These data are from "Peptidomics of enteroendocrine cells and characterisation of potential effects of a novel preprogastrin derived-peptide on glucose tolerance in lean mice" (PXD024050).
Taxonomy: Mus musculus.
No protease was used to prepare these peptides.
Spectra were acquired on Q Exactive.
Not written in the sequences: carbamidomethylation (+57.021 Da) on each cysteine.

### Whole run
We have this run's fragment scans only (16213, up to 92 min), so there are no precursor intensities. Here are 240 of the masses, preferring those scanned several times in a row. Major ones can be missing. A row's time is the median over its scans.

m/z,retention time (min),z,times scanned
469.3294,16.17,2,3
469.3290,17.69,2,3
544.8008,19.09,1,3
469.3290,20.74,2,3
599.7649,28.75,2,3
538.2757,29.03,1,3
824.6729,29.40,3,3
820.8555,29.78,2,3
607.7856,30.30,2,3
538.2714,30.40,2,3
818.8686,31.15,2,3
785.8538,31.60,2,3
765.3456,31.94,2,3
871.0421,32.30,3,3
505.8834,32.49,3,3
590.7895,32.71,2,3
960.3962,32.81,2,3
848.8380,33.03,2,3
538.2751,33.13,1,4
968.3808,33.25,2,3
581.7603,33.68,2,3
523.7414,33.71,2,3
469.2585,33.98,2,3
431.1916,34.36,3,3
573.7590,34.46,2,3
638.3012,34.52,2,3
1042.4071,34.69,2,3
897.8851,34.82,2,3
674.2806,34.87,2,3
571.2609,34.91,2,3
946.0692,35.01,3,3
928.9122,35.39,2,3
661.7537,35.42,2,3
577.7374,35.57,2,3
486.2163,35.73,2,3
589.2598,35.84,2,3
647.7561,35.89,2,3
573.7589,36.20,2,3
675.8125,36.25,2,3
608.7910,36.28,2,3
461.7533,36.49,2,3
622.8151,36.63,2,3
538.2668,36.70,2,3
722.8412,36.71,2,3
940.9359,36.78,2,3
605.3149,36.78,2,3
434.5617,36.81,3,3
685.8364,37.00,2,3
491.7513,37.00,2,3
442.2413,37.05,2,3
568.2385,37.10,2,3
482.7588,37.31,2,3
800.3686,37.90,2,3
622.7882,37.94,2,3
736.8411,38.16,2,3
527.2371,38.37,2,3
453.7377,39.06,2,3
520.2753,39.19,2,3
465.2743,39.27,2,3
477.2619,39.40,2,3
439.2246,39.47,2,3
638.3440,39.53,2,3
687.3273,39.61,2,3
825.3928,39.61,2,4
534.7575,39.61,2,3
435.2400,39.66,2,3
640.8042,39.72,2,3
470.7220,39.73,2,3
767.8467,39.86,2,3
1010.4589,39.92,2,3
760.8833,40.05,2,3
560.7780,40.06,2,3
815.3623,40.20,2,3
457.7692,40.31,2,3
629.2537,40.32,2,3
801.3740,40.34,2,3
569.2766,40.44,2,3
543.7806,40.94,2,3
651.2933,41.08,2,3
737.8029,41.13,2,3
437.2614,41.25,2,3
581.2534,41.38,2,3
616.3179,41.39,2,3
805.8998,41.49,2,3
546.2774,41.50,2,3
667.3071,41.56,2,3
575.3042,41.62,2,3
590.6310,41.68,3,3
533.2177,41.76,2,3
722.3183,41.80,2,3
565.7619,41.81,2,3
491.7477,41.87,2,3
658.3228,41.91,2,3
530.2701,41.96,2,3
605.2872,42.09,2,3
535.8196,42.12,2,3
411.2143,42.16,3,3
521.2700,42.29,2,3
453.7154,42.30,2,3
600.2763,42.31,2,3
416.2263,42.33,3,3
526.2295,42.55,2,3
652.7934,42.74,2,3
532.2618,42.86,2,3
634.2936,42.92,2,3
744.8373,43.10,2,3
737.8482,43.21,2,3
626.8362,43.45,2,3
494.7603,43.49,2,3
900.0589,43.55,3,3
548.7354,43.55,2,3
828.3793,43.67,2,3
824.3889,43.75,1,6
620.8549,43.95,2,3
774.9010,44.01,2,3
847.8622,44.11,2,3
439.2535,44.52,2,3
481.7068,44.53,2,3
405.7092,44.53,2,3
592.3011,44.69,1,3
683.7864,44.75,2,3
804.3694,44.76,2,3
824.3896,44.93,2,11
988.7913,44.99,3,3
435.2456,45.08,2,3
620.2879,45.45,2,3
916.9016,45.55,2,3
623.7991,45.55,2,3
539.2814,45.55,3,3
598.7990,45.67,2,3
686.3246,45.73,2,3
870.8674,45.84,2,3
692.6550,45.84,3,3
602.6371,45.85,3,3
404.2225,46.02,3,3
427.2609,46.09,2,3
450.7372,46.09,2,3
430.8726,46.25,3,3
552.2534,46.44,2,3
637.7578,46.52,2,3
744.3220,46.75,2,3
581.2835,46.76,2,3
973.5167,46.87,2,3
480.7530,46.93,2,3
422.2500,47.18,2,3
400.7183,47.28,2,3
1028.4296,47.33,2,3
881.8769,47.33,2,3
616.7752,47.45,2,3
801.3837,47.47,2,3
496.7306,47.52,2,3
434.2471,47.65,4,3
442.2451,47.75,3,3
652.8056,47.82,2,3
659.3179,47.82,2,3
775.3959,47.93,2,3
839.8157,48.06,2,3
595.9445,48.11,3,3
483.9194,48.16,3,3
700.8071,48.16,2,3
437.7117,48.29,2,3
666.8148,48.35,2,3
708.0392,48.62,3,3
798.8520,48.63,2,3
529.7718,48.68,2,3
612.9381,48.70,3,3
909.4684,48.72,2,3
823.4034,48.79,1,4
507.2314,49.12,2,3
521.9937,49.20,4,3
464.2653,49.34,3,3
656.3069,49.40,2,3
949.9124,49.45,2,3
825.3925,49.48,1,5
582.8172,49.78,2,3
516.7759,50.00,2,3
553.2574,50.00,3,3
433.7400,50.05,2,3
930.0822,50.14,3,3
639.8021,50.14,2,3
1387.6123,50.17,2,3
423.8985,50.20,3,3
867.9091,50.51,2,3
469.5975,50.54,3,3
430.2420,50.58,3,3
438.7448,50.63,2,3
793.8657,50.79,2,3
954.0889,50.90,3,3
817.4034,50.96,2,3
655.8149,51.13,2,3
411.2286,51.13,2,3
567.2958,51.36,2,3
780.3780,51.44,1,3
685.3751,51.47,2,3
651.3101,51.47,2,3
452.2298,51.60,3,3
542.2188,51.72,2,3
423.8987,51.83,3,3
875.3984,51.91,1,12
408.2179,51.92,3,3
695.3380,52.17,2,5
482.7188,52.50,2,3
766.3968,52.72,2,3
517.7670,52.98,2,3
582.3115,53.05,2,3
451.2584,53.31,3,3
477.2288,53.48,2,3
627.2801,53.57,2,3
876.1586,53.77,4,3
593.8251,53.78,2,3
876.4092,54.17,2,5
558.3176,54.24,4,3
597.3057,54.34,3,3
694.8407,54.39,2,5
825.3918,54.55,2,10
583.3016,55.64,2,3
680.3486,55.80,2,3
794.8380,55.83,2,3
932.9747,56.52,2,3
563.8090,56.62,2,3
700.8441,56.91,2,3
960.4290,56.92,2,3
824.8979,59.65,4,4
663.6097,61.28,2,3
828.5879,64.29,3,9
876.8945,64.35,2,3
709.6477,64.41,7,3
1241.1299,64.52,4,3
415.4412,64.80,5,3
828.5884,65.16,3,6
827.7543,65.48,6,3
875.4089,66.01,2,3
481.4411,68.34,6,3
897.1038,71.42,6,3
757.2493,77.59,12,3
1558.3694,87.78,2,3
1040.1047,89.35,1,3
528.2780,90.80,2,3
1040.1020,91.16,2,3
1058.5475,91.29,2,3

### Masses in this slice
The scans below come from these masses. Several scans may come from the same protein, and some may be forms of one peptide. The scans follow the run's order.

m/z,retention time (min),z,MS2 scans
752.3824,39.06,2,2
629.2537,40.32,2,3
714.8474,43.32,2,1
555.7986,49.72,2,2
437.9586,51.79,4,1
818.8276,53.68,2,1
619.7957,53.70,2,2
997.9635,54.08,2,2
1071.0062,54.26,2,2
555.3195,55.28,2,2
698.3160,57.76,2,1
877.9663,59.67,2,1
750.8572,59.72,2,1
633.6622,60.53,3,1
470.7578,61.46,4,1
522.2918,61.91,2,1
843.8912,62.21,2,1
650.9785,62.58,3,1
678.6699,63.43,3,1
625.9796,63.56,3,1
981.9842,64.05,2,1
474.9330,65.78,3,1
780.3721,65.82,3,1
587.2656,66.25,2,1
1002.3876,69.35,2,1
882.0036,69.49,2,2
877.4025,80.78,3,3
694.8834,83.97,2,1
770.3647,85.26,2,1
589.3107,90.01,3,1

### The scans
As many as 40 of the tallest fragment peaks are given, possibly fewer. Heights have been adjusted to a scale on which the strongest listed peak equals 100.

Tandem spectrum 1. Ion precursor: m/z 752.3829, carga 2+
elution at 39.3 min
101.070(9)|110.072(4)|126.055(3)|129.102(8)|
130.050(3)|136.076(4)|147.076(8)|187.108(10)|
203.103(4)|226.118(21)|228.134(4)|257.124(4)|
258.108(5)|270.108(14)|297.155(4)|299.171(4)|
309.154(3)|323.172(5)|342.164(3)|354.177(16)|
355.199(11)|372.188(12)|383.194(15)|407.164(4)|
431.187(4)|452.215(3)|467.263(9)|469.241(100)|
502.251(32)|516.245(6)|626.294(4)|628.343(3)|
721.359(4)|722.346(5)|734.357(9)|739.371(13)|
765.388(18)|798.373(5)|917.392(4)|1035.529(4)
Call: SGQPQQLPAQPPQQ 0.90
Protein: TFG protein (Tfg, Q9Z1A1)
Interpreted peaks:
101.070: immonium Q
130.050: y1-NH3
147.076: y1
226.118: internal QP
257.124: y2-H2O
258.108: y2-NH3
297.155: internal PAQ
323.172: internal QPP
354.177: y3-H2O
372.188: y3
452.215: y4-NH3
467.263: internal PQQL
469.241: y4
626.294: b6
721.359: b7-H2O
722.346: b7-NH3
739.371: b7
765.388: y7
1035.529: b10

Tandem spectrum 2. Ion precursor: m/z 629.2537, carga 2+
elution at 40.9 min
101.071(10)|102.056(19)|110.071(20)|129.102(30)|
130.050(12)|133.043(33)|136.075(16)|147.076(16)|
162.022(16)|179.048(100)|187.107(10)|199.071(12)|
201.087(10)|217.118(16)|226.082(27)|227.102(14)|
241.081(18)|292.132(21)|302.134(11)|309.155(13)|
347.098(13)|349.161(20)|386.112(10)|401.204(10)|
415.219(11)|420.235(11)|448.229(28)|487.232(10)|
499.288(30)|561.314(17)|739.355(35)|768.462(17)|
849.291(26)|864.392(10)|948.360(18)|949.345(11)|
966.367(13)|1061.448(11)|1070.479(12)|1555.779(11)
Call: ENCDPNHVIC 0.90
Protein: Sulfotransferase (Sult6b2, B7ZWN4)
Interpreted peaks:
102.056: a1
110.071: immonium H
133.043: immonium C(cam)
179.048: y1
226.082: b2-H2O
292.132: y2
349.161: internal PNH
386.112: b3-H2O
448.229: internal PNHV
561.314: internal PNHVI
739.355: y6
849.291: b7-H2O
948.360: b8-H2O
949.345: b8-NH3
966.367: b8
1061.448: b9-H2O

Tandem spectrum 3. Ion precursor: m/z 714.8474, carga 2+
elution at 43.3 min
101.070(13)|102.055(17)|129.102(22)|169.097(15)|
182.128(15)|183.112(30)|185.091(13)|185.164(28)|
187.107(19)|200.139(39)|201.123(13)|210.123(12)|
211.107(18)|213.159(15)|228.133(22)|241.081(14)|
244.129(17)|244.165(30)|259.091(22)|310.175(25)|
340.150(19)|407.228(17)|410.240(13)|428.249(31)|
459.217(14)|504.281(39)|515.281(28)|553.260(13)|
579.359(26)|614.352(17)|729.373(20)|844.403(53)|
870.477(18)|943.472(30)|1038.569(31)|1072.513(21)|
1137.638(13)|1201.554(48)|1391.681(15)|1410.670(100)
Call: QVEEVDDVSPSPK 0.99
Protein: Synemin (Synm, Q70IV5)
Interpreted peaks:
101.070: a1
102.055: immonium E
129.102: y1-H2O
169.097: internal VS-H2O
185.091: internal SP
187.107: internal VS
200.139: a2
210.123: b2-H2O
211.107: b2-NH3
228.133: b2
241.081: internal EE-H2O
244.165: y2
259.091: internal EE
340.150: b3-NH3
410.240: y4-H2O
428.249: y4
515.281: y5
614.352: y6
729.373: y7
844.403: y8
943.472: y9
1072.513: y10
1201.554: y11

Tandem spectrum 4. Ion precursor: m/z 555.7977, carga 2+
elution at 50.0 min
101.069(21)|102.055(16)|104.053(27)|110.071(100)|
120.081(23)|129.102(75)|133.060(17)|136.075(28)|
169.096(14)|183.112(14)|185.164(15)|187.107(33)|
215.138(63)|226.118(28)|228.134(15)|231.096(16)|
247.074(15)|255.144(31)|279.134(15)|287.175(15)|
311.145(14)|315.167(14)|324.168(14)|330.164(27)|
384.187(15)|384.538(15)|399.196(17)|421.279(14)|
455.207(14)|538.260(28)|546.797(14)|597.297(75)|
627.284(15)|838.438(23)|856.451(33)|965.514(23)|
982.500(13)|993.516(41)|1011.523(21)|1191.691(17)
Call: KGSLQPGTSHV 0.99
Protein: Pancreatic triacylglycerol lipase (Pnlip, Q6P8U6)
Interpreted peaks:
101.069: immonium Q
110.071: immonium H
169.096: b2-NH3
255.144: y2
324.168: y3-H2O
384.187: internal QPGT
546.797: precursor-H2O++
597.297: y6
838.438: y8
856.451: b9
965.514: a10
982.500: y10
993.516: b10

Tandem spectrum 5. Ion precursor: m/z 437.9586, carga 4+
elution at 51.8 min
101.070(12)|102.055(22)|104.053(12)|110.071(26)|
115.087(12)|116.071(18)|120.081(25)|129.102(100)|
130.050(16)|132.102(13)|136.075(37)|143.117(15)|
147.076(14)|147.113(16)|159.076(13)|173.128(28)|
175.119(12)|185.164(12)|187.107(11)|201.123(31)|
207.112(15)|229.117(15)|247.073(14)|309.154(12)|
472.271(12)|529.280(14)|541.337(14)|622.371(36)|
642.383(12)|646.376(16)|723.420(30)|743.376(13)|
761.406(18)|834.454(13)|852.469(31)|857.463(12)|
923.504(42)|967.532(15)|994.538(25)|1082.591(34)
Call: GCHVEGDAAETPPRPR 0.90
Protein: Dual specificity mitogen-activated protein kinase kinase 1 (Map2k1, P31938)
Interpreted peaks:
102.055: immonium E
110.071: immonium H
175.119: y1
622.371: y5
723.420: y6
834.454: y7-H2O
852.469: y7
923.504: y8
994.538: y9

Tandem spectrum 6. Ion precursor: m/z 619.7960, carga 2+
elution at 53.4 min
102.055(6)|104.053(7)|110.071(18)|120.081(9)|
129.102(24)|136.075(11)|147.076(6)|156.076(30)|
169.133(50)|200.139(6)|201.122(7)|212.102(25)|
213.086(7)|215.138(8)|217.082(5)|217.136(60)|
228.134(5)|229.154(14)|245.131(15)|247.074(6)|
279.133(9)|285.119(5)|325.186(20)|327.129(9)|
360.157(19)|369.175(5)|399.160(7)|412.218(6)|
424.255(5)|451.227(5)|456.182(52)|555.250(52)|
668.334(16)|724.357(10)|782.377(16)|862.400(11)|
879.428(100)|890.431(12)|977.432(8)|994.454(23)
Call: IMDPNIVGNEH 0.99
Protein: ATP synthase F(1) complex catalytic subunit beta, mitochondrial (Atp5f1b, P56480)
Interpreted peaks:
102.055: immonium E
104.053: immonium M
110.071: immonium H
156.076: y1
200.139: internal NI-CO
212.102: internal PN
213.086: internal DP
217.136: a2
228.134: internal NI
245.131: b2
247.074: internal MD
285.119: y2
325.186: internal PNI
327.129: internal DPN
360.157: b3
399.160: y3
424.255: internal PNIV
456.182: y4
555.250: y5
668.334: y6
782.377: y7
862.400: y8-NH3
879.428: y8
977.432: y9-NH3
994.454: y9

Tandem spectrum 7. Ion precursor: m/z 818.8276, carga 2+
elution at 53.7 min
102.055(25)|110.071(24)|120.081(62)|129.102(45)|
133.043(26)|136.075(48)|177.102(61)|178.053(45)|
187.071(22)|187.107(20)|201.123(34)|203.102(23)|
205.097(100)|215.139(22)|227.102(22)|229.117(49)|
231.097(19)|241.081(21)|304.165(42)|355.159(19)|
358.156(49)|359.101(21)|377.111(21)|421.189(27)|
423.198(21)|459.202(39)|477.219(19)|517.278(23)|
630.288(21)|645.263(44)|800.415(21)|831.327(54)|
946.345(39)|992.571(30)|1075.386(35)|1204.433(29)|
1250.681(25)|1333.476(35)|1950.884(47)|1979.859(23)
Call: GFVEEEDGEGETHMA 0.99
Protein: Synemin (Synm, Q70IV5)
Interpreted peaks:
102.055: immonium E
110.071: immonium H
120.081: immonium F
177.102: a2
187.071: internal GE
201.123: internal VE-CO
203.102: internal ET-CO
205.097: b2
229.117: internal VE
231.097: internal ET
304.165: b3
358.156: y3
459.202: y4
645.263: y6
831.327: y8
946.345: y9
1075.386: y10
1204.433: y11
1333.476: y12

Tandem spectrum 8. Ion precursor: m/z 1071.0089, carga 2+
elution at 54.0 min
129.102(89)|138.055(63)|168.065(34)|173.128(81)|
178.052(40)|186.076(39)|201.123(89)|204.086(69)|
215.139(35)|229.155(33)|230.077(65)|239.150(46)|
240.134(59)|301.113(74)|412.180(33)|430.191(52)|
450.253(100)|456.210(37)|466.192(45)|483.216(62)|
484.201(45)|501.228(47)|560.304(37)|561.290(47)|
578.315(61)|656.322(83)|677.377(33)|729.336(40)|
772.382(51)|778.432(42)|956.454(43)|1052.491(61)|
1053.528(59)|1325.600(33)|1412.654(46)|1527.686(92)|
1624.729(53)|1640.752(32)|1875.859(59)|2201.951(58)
Call: SLNDALDSSNSMQTVQKTTT 0.90
Protein: Keratin, type I cytoskeletal 18 (Krt18, P05784) (or a close relative)
Interpreted peaks:
173.128: a2
201.123: b2
230.077: internal ND
301.113: internal NDA
412.180: b4-H2O
430.191: b4
450.253: y4
483.216: b5-H2O
484.201: b5-NH3
501.228: b5
560.304: y5-H2O
561.290: y5-NH3
578.315: y5
677.377: y6
729.336: b7
778.432: y7
1412.654: y13
1527.686: y14
1640.752: y15

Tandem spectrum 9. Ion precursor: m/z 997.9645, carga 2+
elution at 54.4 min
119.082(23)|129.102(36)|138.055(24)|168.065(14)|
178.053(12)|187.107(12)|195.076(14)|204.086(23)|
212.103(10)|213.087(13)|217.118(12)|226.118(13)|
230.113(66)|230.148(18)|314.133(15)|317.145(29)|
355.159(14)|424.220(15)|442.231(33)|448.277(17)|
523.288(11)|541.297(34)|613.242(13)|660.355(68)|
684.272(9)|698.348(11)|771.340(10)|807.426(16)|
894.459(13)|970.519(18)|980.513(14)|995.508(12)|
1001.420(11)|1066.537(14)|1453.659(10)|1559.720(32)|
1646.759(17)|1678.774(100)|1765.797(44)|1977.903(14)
Call: TQSPGAEEEATSFPDTKVT 0.99
Protein: Synemin (Synm, Q70IV5)
Interpreted peaks:
212.103: b2-H2O
213.087: b2-NH3
226.118: internal PGA
230.113: b2
230.148: internal TK
314.133: internal PDT
317.145: b3
355.159: internal PGAE
442.231: internal PDTK
448.277: y4
541.297: internal PDTKV
613.242: internal PGAEEE
660.355: y6
807.426: y7
894.459: y8
995.508: y9
1066.537: y10
1453.659: y13
1678.774: y16
1765.797: y17

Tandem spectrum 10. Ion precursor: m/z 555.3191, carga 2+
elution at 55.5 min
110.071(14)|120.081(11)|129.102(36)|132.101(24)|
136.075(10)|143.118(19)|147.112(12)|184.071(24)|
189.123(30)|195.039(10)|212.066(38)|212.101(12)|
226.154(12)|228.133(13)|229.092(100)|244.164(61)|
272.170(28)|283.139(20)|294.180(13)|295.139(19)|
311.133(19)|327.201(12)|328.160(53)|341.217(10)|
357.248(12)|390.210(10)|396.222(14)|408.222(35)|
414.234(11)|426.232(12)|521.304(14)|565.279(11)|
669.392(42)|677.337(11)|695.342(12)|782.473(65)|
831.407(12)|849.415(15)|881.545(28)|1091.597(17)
Call: NNVINPTLPK 0.98
Protein: Pancreatic triacylglycerol lipase (Pnlip, Q6P8U6)
Interpreted peaks:
129.102: y1-H2O
147.112: y1
212.066: b2-NH3
212.101: internal NP
226.154: y2-H2O
228.133: internal IN
229.092: b2
244.164: y2
311.133: b3-NH3
327.201: internal NVI
328.160: b3
357.248: y3
426.232: internal INPT
669.392: y6
782.473: y7
881.545: y8

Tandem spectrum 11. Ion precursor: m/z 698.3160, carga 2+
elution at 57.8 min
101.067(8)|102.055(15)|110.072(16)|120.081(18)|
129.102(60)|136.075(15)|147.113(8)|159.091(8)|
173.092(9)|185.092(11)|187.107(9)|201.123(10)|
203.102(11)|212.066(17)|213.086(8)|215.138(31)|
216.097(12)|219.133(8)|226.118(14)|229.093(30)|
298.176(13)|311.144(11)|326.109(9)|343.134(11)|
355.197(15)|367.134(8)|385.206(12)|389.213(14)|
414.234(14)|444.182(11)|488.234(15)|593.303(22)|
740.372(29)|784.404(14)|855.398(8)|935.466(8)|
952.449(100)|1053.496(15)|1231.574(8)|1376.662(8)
Call: NNNTPDFGFGGQK 0.99
Protein: Far upstream element-binding protein 2 (Khsrp, Q3U0V1)
Interpreted peaks:
120.081: immonium F
129.102: y1-H2O
147.113: y1
185.092: internal PD-CO
212.066: b2-NH3
213.086: internal PD
216.097: internal NT
229.093: b2
326.109: b3-NH3
343.134: b3
389.213: y4
444.182: b4
593.303: y6
740.372: y7
855.398: y8
952.449: y9
1053.496: y10

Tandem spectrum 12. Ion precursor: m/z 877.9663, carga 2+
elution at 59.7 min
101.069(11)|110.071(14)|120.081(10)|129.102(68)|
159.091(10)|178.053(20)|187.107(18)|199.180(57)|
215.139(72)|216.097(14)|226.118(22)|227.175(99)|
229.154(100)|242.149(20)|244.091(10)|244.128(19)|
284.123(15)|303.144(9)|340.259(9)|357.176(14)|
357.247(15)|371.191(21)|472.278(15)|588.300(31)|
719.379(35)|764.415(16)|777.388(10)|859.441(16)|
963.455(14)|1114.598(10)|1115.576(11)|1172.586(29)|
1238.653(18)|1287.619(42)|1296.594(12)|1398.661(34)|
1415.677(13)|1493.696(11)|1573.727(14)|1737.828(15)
Call: ILIQDGSQNTNVDKPL 0.99
Protein: Far upstream element-binding protein 2 (Khsrp, Q3U0V1)
Interpreted peaks:
101.069: immonium Q
199.180: a2
216.097: internal SQ
227.175: b2
229.154: y2
242.149: internal IQ
244.091: internal QD
244.128: internal DK
340.259: b3
357.176: internal IQD
357.247: y3
472.278: y4
1115.576: y10
1172.586: y11
1287.619: y12
1398.661: b13
1415.677: y13

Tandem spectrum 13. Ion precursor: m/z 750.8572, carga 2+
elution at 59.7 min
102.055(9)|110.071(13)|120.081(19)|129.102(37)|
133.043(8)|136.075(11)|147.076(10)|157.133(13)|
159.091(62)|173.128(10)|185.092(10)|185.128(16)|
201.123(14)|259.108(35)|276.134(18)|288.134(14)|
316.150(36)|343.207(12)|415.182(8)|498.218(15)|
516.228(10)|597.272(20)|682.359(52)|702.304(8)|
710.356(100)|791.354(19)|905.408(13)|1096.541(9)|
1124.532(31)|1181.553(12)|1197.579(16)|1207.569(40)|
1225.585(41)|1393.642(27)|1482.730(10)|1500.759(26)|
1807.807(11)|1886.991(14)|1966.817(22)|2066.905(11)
Call: RDNPNLPSTETWA 0.90
Protein: Sulfotransferase (Sult6b2, B7ZWN4)
Interpreted peaks:
102.055: immonium E
159.091: immonium W
185.092: internal PS
276.134: y2
288.134: internal TW
415.182: internal PSTE
516.228: internal PSTET
597.272: b5
682.359: a6
702.304: internal PSTETW
710.356: b6
791.354: y7
1096.541: a10
1124.532: b10
1197.579: a11
1207.569: b11-H2O
1225.585: b11
1393.642: b12-H2O

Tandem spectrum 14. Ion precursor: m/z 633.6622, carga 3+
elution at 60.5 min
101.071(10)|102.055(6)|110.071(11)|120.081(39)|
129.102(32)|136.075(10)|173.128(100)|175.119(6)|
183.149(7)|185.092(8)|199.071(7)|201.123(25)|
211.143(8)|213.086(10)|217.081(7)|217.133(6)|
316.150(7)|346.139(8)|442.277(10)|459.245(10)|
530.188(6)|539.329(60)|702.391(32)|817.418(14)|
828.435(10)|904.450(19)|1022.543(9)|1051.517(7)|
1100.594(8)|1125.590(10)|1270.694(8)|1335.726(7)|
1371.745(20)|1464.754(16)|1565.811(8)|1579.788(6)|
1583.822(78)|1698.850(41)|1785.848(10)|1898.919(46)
Call: TVDPDTGIIDRKEPLET 0.90
Protein: Mitochondrial amidoxime reducing component 2 (Mtarc2, Q922Q1)
Interpreted peaks:
102.055: y1-H2O
173.128: a2
183.149: internal PL-CO
185.092: internal DP-CO
199.071: internal DT-H2O
201.123: b2
211.143: internal PL
213.086: internal DP
217.081: internal DT
316.150: b3
459.245: y4
817.418: b15-NH3++
1100.594: y9
1270.694: y11
1371.745: y12
1565.811: y14-H2O
1583.822: y14
1698.850: y15

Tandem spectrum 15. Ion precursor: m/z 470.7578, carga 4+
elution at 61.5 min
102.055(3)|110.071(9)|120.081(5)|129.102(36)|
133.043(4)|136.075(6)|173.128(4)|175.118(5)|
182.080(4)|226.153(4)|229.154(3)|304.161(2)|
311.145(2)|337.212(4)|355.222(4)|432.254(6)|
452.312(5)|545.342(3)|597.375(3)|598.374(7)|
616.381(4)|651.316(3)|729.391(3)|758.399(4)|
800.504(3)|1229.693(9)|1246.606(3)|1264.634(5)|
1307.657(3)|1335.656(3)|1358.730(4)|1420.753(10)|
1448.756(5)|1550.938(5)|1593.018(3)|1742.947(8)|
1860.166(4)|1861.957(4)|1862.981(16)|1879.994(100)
Call: HLRDEAREKEALKER 0.99
Protein: Synemin (Synm, Q70IV5)
Interpreted peaks:
102.055: immonium E
110.071: immonium H
175.118: y1
304.161: y2
432.254: y3
545.342: y4
616.381: y5
651.316: b5
1229.693: y10
1264.634: b10
1358.730: y11
1420.753: a12
1448.756: b12
1742.947: y14
1879.994: precursor

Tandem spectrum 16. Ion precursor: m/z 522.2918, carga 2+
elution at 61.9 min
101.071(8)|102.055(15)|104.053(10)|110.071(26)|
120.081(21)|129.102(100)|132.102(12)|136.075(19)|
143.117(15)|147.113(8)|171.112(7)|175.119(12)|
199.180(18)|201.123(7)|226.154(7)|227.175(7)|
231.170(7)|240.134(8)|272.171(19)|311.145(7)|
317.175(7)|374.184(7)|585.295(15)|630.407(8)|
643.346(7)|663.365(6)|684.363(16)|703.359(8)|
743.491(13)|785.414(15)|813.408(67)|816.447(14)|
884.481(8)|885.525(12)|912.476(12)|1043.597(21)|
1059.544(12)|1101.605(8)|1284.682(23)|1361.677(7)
Call: unknown

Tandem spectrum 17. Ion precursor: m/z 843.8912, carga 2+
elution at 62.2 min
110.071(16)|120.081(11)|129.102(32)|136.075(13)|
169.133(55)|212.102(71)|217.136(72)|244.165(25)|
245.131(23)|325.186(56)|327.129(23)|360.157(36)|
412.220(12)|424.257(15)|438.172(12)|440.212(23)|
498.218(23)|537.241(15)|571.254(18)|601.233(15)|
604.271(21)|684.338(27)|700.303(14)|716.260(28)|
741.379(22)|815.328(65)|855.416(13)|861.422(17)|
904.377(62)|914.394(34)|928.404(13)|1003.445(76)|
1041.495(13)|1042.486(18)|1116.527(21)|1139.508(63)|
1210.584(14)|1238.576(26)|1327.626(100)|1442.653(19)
Relative to scan 6, the neutral mass is about 448.19 Da heavier. The peaks in common include that scan's b2 and b3. Moved by the same mass: that scan's y1 to 604.271 (y5 here), y4 to 904.377 (y8 here), y5 to 1003.445 (y9 here), y6 to 1116.527 (y10 here), y8 to 1327.626 (y12 here).
Call: IMDPNIVGNEHYDVA 0.90
Protein: ATP synthase F(1) complex catalytic subunit beta, mitochondrial (Atp5f1b, P56480)
Interpreted peaks:
110.071: immonium H
136.075: immonium Y
212.102: internal PN
217.136: a2
245.131: b2
325.186: internal PNI
327.129: internal DPN
360.157: b3
424.257: internal PNIV
438.172: internal GNEH
440.212: internal DPNI
571.254: b5
604.271: y5
684.338: b6
904.377: y8
1003.445: y9
1116.527: y10
1327.626: y12
1442.653: y13

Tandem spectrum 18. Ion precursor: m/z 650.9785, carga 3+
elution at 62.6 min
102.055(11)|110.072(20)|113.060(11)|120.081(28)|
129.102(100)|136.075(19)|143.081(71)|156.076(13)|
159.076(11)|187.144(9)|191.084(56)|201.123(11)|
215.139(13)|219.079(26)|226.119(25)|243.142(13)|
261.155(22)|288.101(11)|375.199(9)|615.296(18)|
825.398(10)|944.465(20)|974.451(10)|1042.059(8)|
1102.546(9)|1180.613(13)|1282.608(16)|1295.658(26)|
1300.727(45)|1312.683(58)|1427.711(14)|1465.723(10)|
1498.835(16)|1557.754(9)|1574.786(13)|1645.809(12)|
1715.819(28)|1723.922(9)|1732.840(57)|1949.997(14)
Call: SMSAFDPLKNQDEINKN 0.99
Protein: TFG protein (Tfg, Q9Z1A1)
Interpreted peaks:
102.055: immonium E
120.081: immonium F
159.076: internal SA
191.084: a2
219.079: b2
261.155: y2
288.101: b3-H2O
375.199: y3
974.451: y8
1102.546: y9
1295.658: y11-NH3
1312.683: y11
1427.711: y12
1557.754: y13-NH3
1574.786: y13
1645.809: y14
1715.819: y15-NH3
1732.840: y15

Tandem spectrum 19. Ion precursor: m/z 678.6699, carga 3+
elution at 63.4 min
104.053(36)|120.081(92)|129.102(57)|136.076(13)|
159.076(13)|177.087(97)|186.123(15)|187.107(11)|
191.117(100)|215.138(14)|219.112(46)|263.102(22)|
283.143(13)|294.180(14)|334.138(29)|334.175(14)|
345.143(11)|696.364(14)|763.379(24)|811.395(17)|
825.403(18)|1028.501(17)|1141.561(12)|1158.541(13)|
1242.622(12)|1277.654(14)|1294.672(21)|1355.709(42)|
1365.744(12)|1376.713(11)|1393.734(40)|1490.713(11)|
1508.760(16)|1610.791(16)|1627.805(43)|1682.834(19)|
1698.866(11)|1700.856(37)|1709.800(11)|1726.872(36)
Call: AFDPLKNQDEINKNVMSA 0.90
Protein: TFG protein (Tfg, Q9Z1A1)
Interpreted peaks:
104.053: immonium M
120.081: immonium F
159.076: y2-H2O
177.087: y2
191.117: a2
219.112: b2
263.102: internal FD
334.138: b3
696.364: internal PLKNQD
763.379: y7
1158.541: b10
1490.713: y13
1610.791: b14-NH3
1627.805: b14
1698.866: a15
1700.856: y15
1726.872: b15

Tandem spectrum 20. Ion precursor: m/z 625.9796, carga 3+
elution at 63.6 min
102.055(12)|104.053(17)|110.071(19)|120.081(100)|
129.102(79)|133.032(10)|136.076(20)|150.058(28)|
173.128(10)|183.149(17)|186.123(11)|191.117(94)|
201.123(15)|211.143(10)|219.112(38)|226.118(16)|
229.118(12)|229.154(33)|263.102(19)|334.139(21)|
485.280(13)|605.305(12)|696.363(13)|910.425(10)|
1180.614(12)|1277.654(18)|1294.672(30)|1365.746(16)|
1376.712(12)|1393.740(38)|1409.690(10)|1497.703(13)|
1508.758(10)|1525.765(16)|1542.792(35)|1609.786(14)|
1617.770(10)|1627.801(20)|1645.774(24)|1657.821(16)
Against scan 19, this peptide measures about 158.07 Da lighter. The peaks in common include that scan's b2, b3 and b14. Moved by the same mass: scan 19's y7 to 605.305 (y5 here), y15 to 1542.792 (y13 here).
Call: AFDPLKNQDEINKNVM 0.90
Protein: TFG protein (Tfg, Q9Z1A1)
Interpreted peaks:
102.055: immonium E
104.053: immonium M
120.081: immonium F
150.058: y1
183.149: internal PL-CO
191.117: a2
211.143: internal PL
219.112: b2
263.102: internal FD
334.139: b3
605.305: y5
696.363: internal PLKNQD
1525.765: y13-NH3
1542.792: y13
1609.786: b14-H2O
1627.801: b14
1657.821: y14

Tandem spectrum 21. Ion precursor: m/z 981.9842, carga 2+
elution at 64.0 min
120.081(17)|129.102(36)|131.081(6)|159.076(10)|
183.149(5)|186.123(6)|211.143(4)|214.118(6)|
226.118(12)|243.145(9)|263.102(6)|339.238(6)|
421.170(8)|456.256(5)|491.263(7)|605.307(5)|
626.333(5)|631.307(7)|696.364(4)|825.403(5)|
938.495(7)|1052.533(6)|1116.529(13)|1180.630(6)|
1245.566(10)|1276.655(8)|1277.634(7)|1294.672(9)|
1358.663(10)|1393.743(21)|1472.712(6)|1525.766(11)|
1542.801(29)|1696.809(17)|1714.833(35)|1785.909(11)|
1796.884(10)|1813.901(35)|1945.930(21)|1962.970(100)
Against scan 20, the neutral mass is about 87.04 Da heavier. The peaks in common include scan 20's y5 and y13. Shifted by that mass: scan 20's b3 to 421.170 (b4 here), b14 to 1714.833 (b15 here).
Call: SAFDPLKNQDEINKNVM 0.99
Protein: TFG protein (Tfg, Q9Z1A1)
Interpreted peaks:
120.081: immonium F
131.081: a2
159.076: b2
183.149: internal PL-CO
186.123: internal NV-CO
211.143: internal PL
214.118: internal NV
243.145: internal KN
263.102: internal FD
339.238: internal PLK
421.170: b4
456.256: internal NKNV
491.263: y4
605.307: y5
631.307: b6
696.364: internal PLKNQD
1116.529: b10
1245.566: b11
1358.663: b12
1525.766: y13-NH3
1542.801: y13
1714.833: b15
1785.909: a16
1796.884: b16-NH3
1813.901: b16

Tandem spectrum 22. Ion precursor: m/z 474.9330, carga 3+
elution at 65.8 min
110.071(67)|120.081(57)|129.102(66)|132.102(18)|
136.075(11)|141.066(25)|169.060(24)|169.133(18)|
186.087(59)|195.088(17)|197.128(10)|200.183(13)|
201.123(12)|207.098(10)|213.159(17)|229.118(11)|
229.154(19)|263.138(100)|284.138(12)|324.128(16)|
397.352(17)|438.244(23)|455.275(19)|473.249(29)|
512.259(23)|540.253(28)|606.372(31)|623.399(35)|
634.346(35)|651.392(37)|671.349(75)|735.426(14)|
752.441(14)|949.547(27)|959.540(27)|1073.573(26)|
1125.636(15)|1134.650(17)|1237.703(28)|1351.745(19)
Call: ANLRPVTPTHGFL 0.99
Protein: Synemin (Synm, Q70IV5)
Interpreted peaks:
110.071: immonium H
120.081: immonium F
132.102: y1
169.060: b2-NH3
169.133: internal PV-CO
186.087: b2
195.088: internal HG
197.128: internal PV
201.123: internal VT
438.244: b4-NH3
455.275: b4
473.249: y4
540.253: internal PTHGF
623.399: a6
651.392: b6
671.349: y6
752.441: b7
1237.703: y11
1351.745: y12

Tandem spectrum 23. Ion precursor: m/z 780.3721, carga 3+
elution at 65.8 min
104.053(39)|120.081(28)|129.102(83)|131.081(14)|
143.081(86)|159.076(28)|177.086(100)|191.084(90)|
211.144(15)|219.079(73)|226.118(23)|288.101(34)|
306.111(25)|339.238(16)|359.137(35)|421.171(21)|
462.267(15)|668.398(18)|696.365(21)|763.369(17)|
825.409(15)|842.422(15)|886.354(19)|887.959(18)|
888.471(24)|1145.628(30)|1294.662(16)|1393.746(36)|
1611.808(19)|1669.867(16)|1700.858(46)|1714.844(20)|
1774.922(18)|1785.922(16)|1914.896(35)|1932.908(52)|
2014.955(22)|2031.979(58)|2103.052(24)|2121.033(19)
Against scan 19, the neutral mass is about 305.11 Da heavier. Recurring here: scan 19's y2, y7 and y15. Shifted by that mass: that scan's b14 to 1932.908 (b17 here), b15 to 2031.979 (b18 here).
Call: SMSAFDPLKNQDEINKNVMSA 0.90
Protein: TFG protein (Tfg, Q9Z1A1)
Interpreted peaks:
104.053: immonium M
120.081: immonium F
159.076: y2-H2O
177.086: y2
191.084: a2
211.144: internal PL
219.079: b2
288.101: b3-H2O
306.111: b3
339.238: internal PLK
359.137: b4-H2O
421.171: internal SAFD
696.365: internal PLKNQD
763.369: y7
842.422: y15-NH3++
1700.858: y15
1914.896: b17-H2O
1932.908: b17
2014.955: b18-NH3
2031.979: b18
2121.033: y19

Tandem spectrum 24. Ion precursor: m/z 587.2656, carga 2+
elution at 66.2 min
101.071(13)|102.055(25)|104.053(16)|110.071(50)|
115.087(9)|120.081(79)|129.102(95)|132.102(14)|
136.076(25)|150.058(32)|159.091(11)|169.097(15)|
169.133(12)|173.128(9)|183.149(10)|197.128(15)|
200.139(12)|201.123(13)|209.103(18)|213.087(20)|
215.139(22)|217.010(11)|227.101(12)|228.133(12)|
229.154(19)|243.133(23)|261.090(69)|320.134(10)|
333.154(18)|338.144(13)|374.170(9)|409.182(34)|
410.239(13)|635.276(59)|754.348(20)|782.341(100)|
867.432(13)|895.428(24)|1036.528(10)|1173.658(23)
Call: HAEAPEFIEM 0.98
Protein: ATP synthase F(1) complex catalytic subunit beta, mitochondrial (Atp5f1b, P56480)
Interpreted peaks:
102.055: immonium E
104.053: immonium M
110.071: immonium H
120.081: immonium F
150.058: y1
169.097: internal AP
209.103: b2
215.139: internal IE-CO
227.101: internal PE
243.133: internal IE
261.090: y2-H2O
320.134: b3-H2O
338.144: b3
374.170: y3-H2O
409.182: b4
635.276: b6
754.348: a7
782.341: b7
867.432: a8
895.428: b8

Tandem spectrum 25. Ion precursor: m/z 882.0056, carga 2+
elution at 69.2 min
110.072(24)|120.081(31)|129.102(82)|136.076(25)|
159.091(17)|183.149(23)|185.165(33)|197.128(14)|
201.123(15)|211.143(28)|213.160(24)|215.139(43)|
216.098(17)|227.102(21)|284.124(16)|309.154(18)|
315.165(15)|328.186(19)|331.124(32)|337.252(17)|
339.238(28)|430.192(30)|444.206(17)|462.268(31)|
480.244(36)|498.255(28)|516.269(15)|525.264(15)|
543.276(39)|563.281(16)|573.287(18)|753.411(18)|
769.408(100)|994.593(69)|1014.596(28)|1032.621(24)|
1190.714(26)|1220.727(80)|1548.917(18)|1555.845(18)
Call: VLDSGAPIKIPVGPETLG 0.90
Protein: ATP synthase F(1) complex catalytic subunit beta, mitochondrial (Atp5f1b, P56480)
Interpreted peaks:
183.149: internal PI-CO
185.165: a2
197.128: internal PV
211.143: internal PI
213.160: b2
215.139: internal TL
216.098: internal SGA
227.102: internal PE
284.124: internal GPE
328.186: b3
331.124: internal DSGA
339.238: internal PIK
480.244: internal PVGPE
498.255: y5-H2O
516.269: y5
525.264: b6-H2O
543.276: b6
573.287: y6
753.411: b8
769.408: y8
994.593: b10
1190.714: b12
1220.727: y12

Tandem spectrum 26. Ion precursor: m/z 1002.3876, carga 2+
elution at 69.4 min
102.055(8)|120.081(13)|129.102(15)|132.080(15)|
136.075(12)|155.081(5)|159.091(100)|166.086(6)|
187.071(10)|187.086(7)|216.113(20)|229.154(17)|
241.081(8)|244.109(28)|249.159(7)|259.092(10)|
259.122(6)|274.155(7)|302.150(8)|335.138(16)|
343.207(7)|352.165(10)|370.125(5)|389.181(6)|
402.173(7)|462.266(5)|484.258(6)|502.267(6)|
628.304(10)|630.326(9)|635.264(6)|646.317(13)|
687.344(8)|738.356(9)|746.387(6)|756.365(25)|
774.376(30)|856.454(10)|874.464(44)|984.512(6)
Call: YLDNEEEEEEEGEGWF 0.60; another sequence or form 0.40
Protein: Synemin (Synm, Q70IV5), if the peptide is right
Interpreted peaks:
102.055: immonium E
120.081: immonium F
136.075: immonium Y
159.091: immonium W
166.086: y1
249.159: a2
352.165: y2
635.264: b5

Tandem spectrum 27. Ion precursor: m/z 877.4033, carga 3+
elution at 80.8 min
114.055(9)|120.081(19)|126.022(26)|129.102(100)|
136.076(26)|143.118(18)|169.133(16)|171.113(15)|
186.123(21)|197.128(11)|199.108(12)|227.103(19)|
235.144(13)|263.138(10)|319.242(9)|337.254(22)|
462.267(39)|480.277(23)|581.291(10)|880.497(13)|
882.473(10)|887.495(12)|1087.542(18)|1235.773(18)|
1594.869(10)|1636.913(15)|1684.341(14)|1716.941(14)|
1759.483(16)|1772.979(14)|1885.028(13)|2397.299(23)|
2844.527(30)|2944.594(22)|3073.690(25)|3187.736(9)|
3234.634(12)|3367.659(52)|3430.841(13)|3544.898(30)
Call: TLRHERHTSDDDDMESRSSRVT 0.30; KKFTRARDVESSDDEGYDWGPAT 0.15; another sequence or form 0.55
Protein: INO80 complex subunit D (Ino80d, Q66JY2), if the peptide is right
Interpreted peaks (best match):
186.123: b3++
197.128: b2-H2O
462.267: y4

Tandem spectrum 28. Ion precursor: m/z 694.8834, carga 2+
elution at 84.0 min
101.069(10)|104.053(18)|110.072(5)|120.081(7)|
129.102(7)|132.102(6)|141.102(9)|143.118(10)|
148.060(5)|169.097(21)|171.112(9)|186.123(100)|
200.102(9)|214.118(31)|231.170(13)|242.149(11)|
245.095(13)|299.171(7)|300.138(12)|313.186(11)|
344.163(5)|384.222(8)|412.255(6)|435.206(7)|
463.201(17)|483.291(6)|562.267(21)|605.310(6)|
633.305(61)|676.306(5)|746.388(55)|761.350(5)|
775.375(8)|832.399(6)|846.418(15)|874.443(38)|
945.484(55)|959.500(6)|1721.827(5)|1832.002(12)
Call: NVPAMYVAIQAVL 0.99
Protein: Actin, aortic smooth muscle (Acta2, P62737) (or a close relative)
Interpreted peaks:
101.069: immonium Q
104.053: immonium M
132.102: y1
186.123: a2
214.118: b2
231.170: y2
299.171: internal QAV
300.138: internal PAM
313.186: internal AIQ
384.222: internal AIQA
412.255: y4-H2O
463.201: internal PAMY
562.267: internal PAMYV
633.305: internal PAMYVA
676.306: b6
775.375: b7
846.418: b8
959.500: b9

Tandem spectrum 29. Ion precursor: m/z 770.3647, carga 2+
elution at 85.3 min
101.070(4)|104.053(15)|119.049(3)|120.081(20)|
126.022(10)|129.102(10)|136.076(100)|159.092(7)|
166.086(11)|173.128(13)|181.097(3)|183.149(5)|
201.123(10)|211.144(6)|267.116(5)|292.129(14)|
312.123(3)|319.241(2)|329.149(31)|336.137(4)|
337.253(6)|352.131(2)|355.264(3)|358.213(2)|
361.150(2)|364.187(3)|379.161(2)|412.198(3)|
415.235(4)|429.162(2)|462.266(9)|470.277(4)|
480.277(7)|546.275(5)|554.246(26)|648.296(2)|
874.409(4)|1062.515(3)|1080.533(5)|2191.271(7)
Call: SIYQSSPLFGMYF 0.99
Protein: Mitochondrial amidoxime reducing component 2 (Mtarc2, Q922Q1)
Interpreted peaks:
101.070: immonium Q
104.053: immonium M
120.081: immonium F
136.076: immonium Y
166.086: y1
173.128: a2
183.149: internal PL-CO
201.123: b2
211.144: internal PL
292.129: internal YQ
329.149: y2
336.137: internal FGM
352.131: internal GMY
358.213: internal PLF
361.150: internal YQS-H2O
364.187: b3
379.161: internal YQS
415.235: internal PLFG
546.275: internal PLFGM
648.296: b6-H2O
874.409: y7
1062.515: b10-H2O
1080.533: b10

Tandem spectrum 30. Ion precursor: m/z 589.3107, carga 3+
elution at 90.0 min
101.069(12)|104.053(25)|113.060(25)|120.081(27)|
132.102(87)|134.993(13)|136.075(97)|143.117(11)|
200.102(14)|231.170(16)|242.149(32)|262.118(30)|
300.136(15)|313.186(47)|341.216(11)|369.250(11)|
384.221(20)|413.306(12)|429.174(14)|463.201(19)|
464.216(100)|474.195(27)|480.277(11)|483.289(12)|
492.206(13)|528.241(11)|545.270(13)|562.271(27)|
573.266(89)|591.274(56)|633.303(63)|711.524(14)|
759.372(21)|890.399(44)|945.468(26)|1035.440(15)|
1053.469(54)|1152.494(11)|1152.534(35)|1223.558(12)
Against scan 28, this peptide measures about 377.16 Da heavier. Recurring here: scan 28's y1 and y2. Shifted by that mass: scan 28's b2 to 591.274 (b5 here), b6 to 1053.469 (b9 here), b7 to 1152.534 (b10 here), b8 to 1223.558 (b11 here).
Call: ETFNVPAMYVAIQAVL 0.99
Protein: Actin, aortic smooth muscle (Acta2, P62737) (or a close relative)
Interpreted peaks:
104.053: immonium M
120.081: immonium F
132.102: y1
136.075: immonium Y
200.102: internal QA
231.170: y2
242.149: internal IQ
262.118: internal FN
300.136: internal PAM
313.186: internal AIQ
384.221: internal AIQA
463.201: internal PAMY
474.195: b4-H2O
492.206: b4
562.271: internal PAMYV
573.266: b5-H2O
591.274: b5
633.303: internal PAMYVA
759.372: b7
890.399: b8
1035.440: b9-H2O
1053.469: b9
1152.534: b10
1223.558: b11

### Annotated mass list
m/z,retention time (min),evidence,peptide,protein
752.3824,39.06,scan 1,SGQPQQLPAQPPQQ,Tfg
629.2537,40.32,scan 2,ENCDPNHVIC,Sult6b2
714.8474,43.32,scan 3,QVEEVDDVSPSPK,Synm
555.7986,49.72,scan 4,KGSLQPGTSHV,Pnlip
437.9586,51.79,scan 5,GCHVEGDAAETPPRPR,Map2k1
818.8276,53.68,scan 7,GFVEEEDGEGETHMA,Synm
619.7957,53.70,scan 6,IMDPNIVGNEH,Atp5f1b
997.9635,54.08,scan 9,TQSPGAEEEATSFPDTKVT,Synm
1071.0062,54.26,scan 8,SLNDALDSSNSMQTVQKTTT,Krt18 (or a close relative)
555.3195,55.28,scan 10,NNVINPTLPK,Pnlip
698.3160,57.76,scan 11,NNNTPDFGFGGQK,Khsrp
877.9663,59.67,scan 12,ILIQDGSQNTNVDKPL,Khsrp
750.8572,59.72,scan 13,RDNPNLPSTETWA,Sult6b2
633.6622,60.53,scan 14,TVDPDTGIIDRKEPLET,Mtarc2
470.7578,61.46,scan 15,HLRDEAREKEALKER,Synm
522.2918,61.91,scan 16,unknown,-
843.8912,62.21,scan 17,IMDPNIVGNEHYDVA,Atp5f1b
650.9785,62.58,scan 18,SMSAFDPLKNQDEINKN,Tfg
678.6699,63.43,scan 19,AFDPLKNQDEINKNVMSA,Tfg
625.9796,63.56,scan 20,AFDPLKNQDEINKNVM,Tfg
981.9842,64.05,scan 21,SAFDPLKNQDEINKNVM,Tfg
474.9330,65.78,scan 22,ANLRPVTPTHGFL,Synm
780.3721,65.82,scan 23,SMSAFDPLKNQDEINKNVMSA,Tfg
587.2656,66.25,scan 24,HAEAPEFIEM,Atp5f1b
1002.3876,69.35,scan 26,YLDNEEEEEEEGEGWF (uncertain),"Synm, if the peptide is right"
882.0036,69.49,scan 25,VLDSGAPIKIPVGPETLG,Atp5f1b
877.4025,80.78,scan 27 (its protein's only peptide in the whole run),TLRHERHTSDDDDMESRSSRVT (only a guess),"Ino80d, if the peptide is right (rests on one peptide)"
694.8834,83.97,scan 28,NVPAMYVAIQAVL,Acta2 (or a close relative)
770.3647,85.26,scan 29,SIYQSSPLFGMYF,Mtarc2
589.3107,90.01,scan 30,ETFNVPAMYVAIQAVL,Acta2 (or a close relative)

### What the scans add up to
- Scans 1, 18, 19, 20, 21 and 23: 6 peptides of TFG protein (Tfg, Q9Z1A1). These scans cover residues 165-185 and 302-315 of its 397 residues.
- Scans 2 and 13: 2 peptides of Sulfotransferase (Sult6b2, B7ZWN4). These scans cover residues 130-142 and 225-234 of its 290 residues.
- Scans 3, 7, 9, 15 and 22: 5 peptides of Synemin (Synm, Q70IV5). These scans cover residues 424-436, 557-571, 653-671 and 770-797 of its 1561 residues. Scan 26 may belong here too.
- Scans 4 and 10: 2 peptides of Pancreatic triacylglycerol lipase (Pnlip, Q6P8U6). These scans cover residues 390-400 and 421-430 of its 465 residues.
- Scans 6, 17, 24 and 25: 4 peptides of ATP synthase F(1) complex catalytic subunit beta, mitochondrial (Atp5f1b, P56480). These scans cover residues 125-142, 167-176 and 407-421 of its 529 residues.
- Scans 11 and 12: 2 peptides of Far upstream element-binding protein 2 (Khsrp, Q3U0V1). These scans cover residues 98-110 and 269-284 of its 748 residues.
- Scans 14 and 29: 2 peptides of Mitochondrial amidoxime reducing component 2 (Mtarc2, Q922Q1). These scans cover residues 278-294 and 307-319 of its 338 residues.
- Scans 28 and 30: 2 peptides of Actin, aortic smooth muscle (Acta2, P62737). These scans cover residues 127-142 of its 377 residues. Each could also come from a close relative.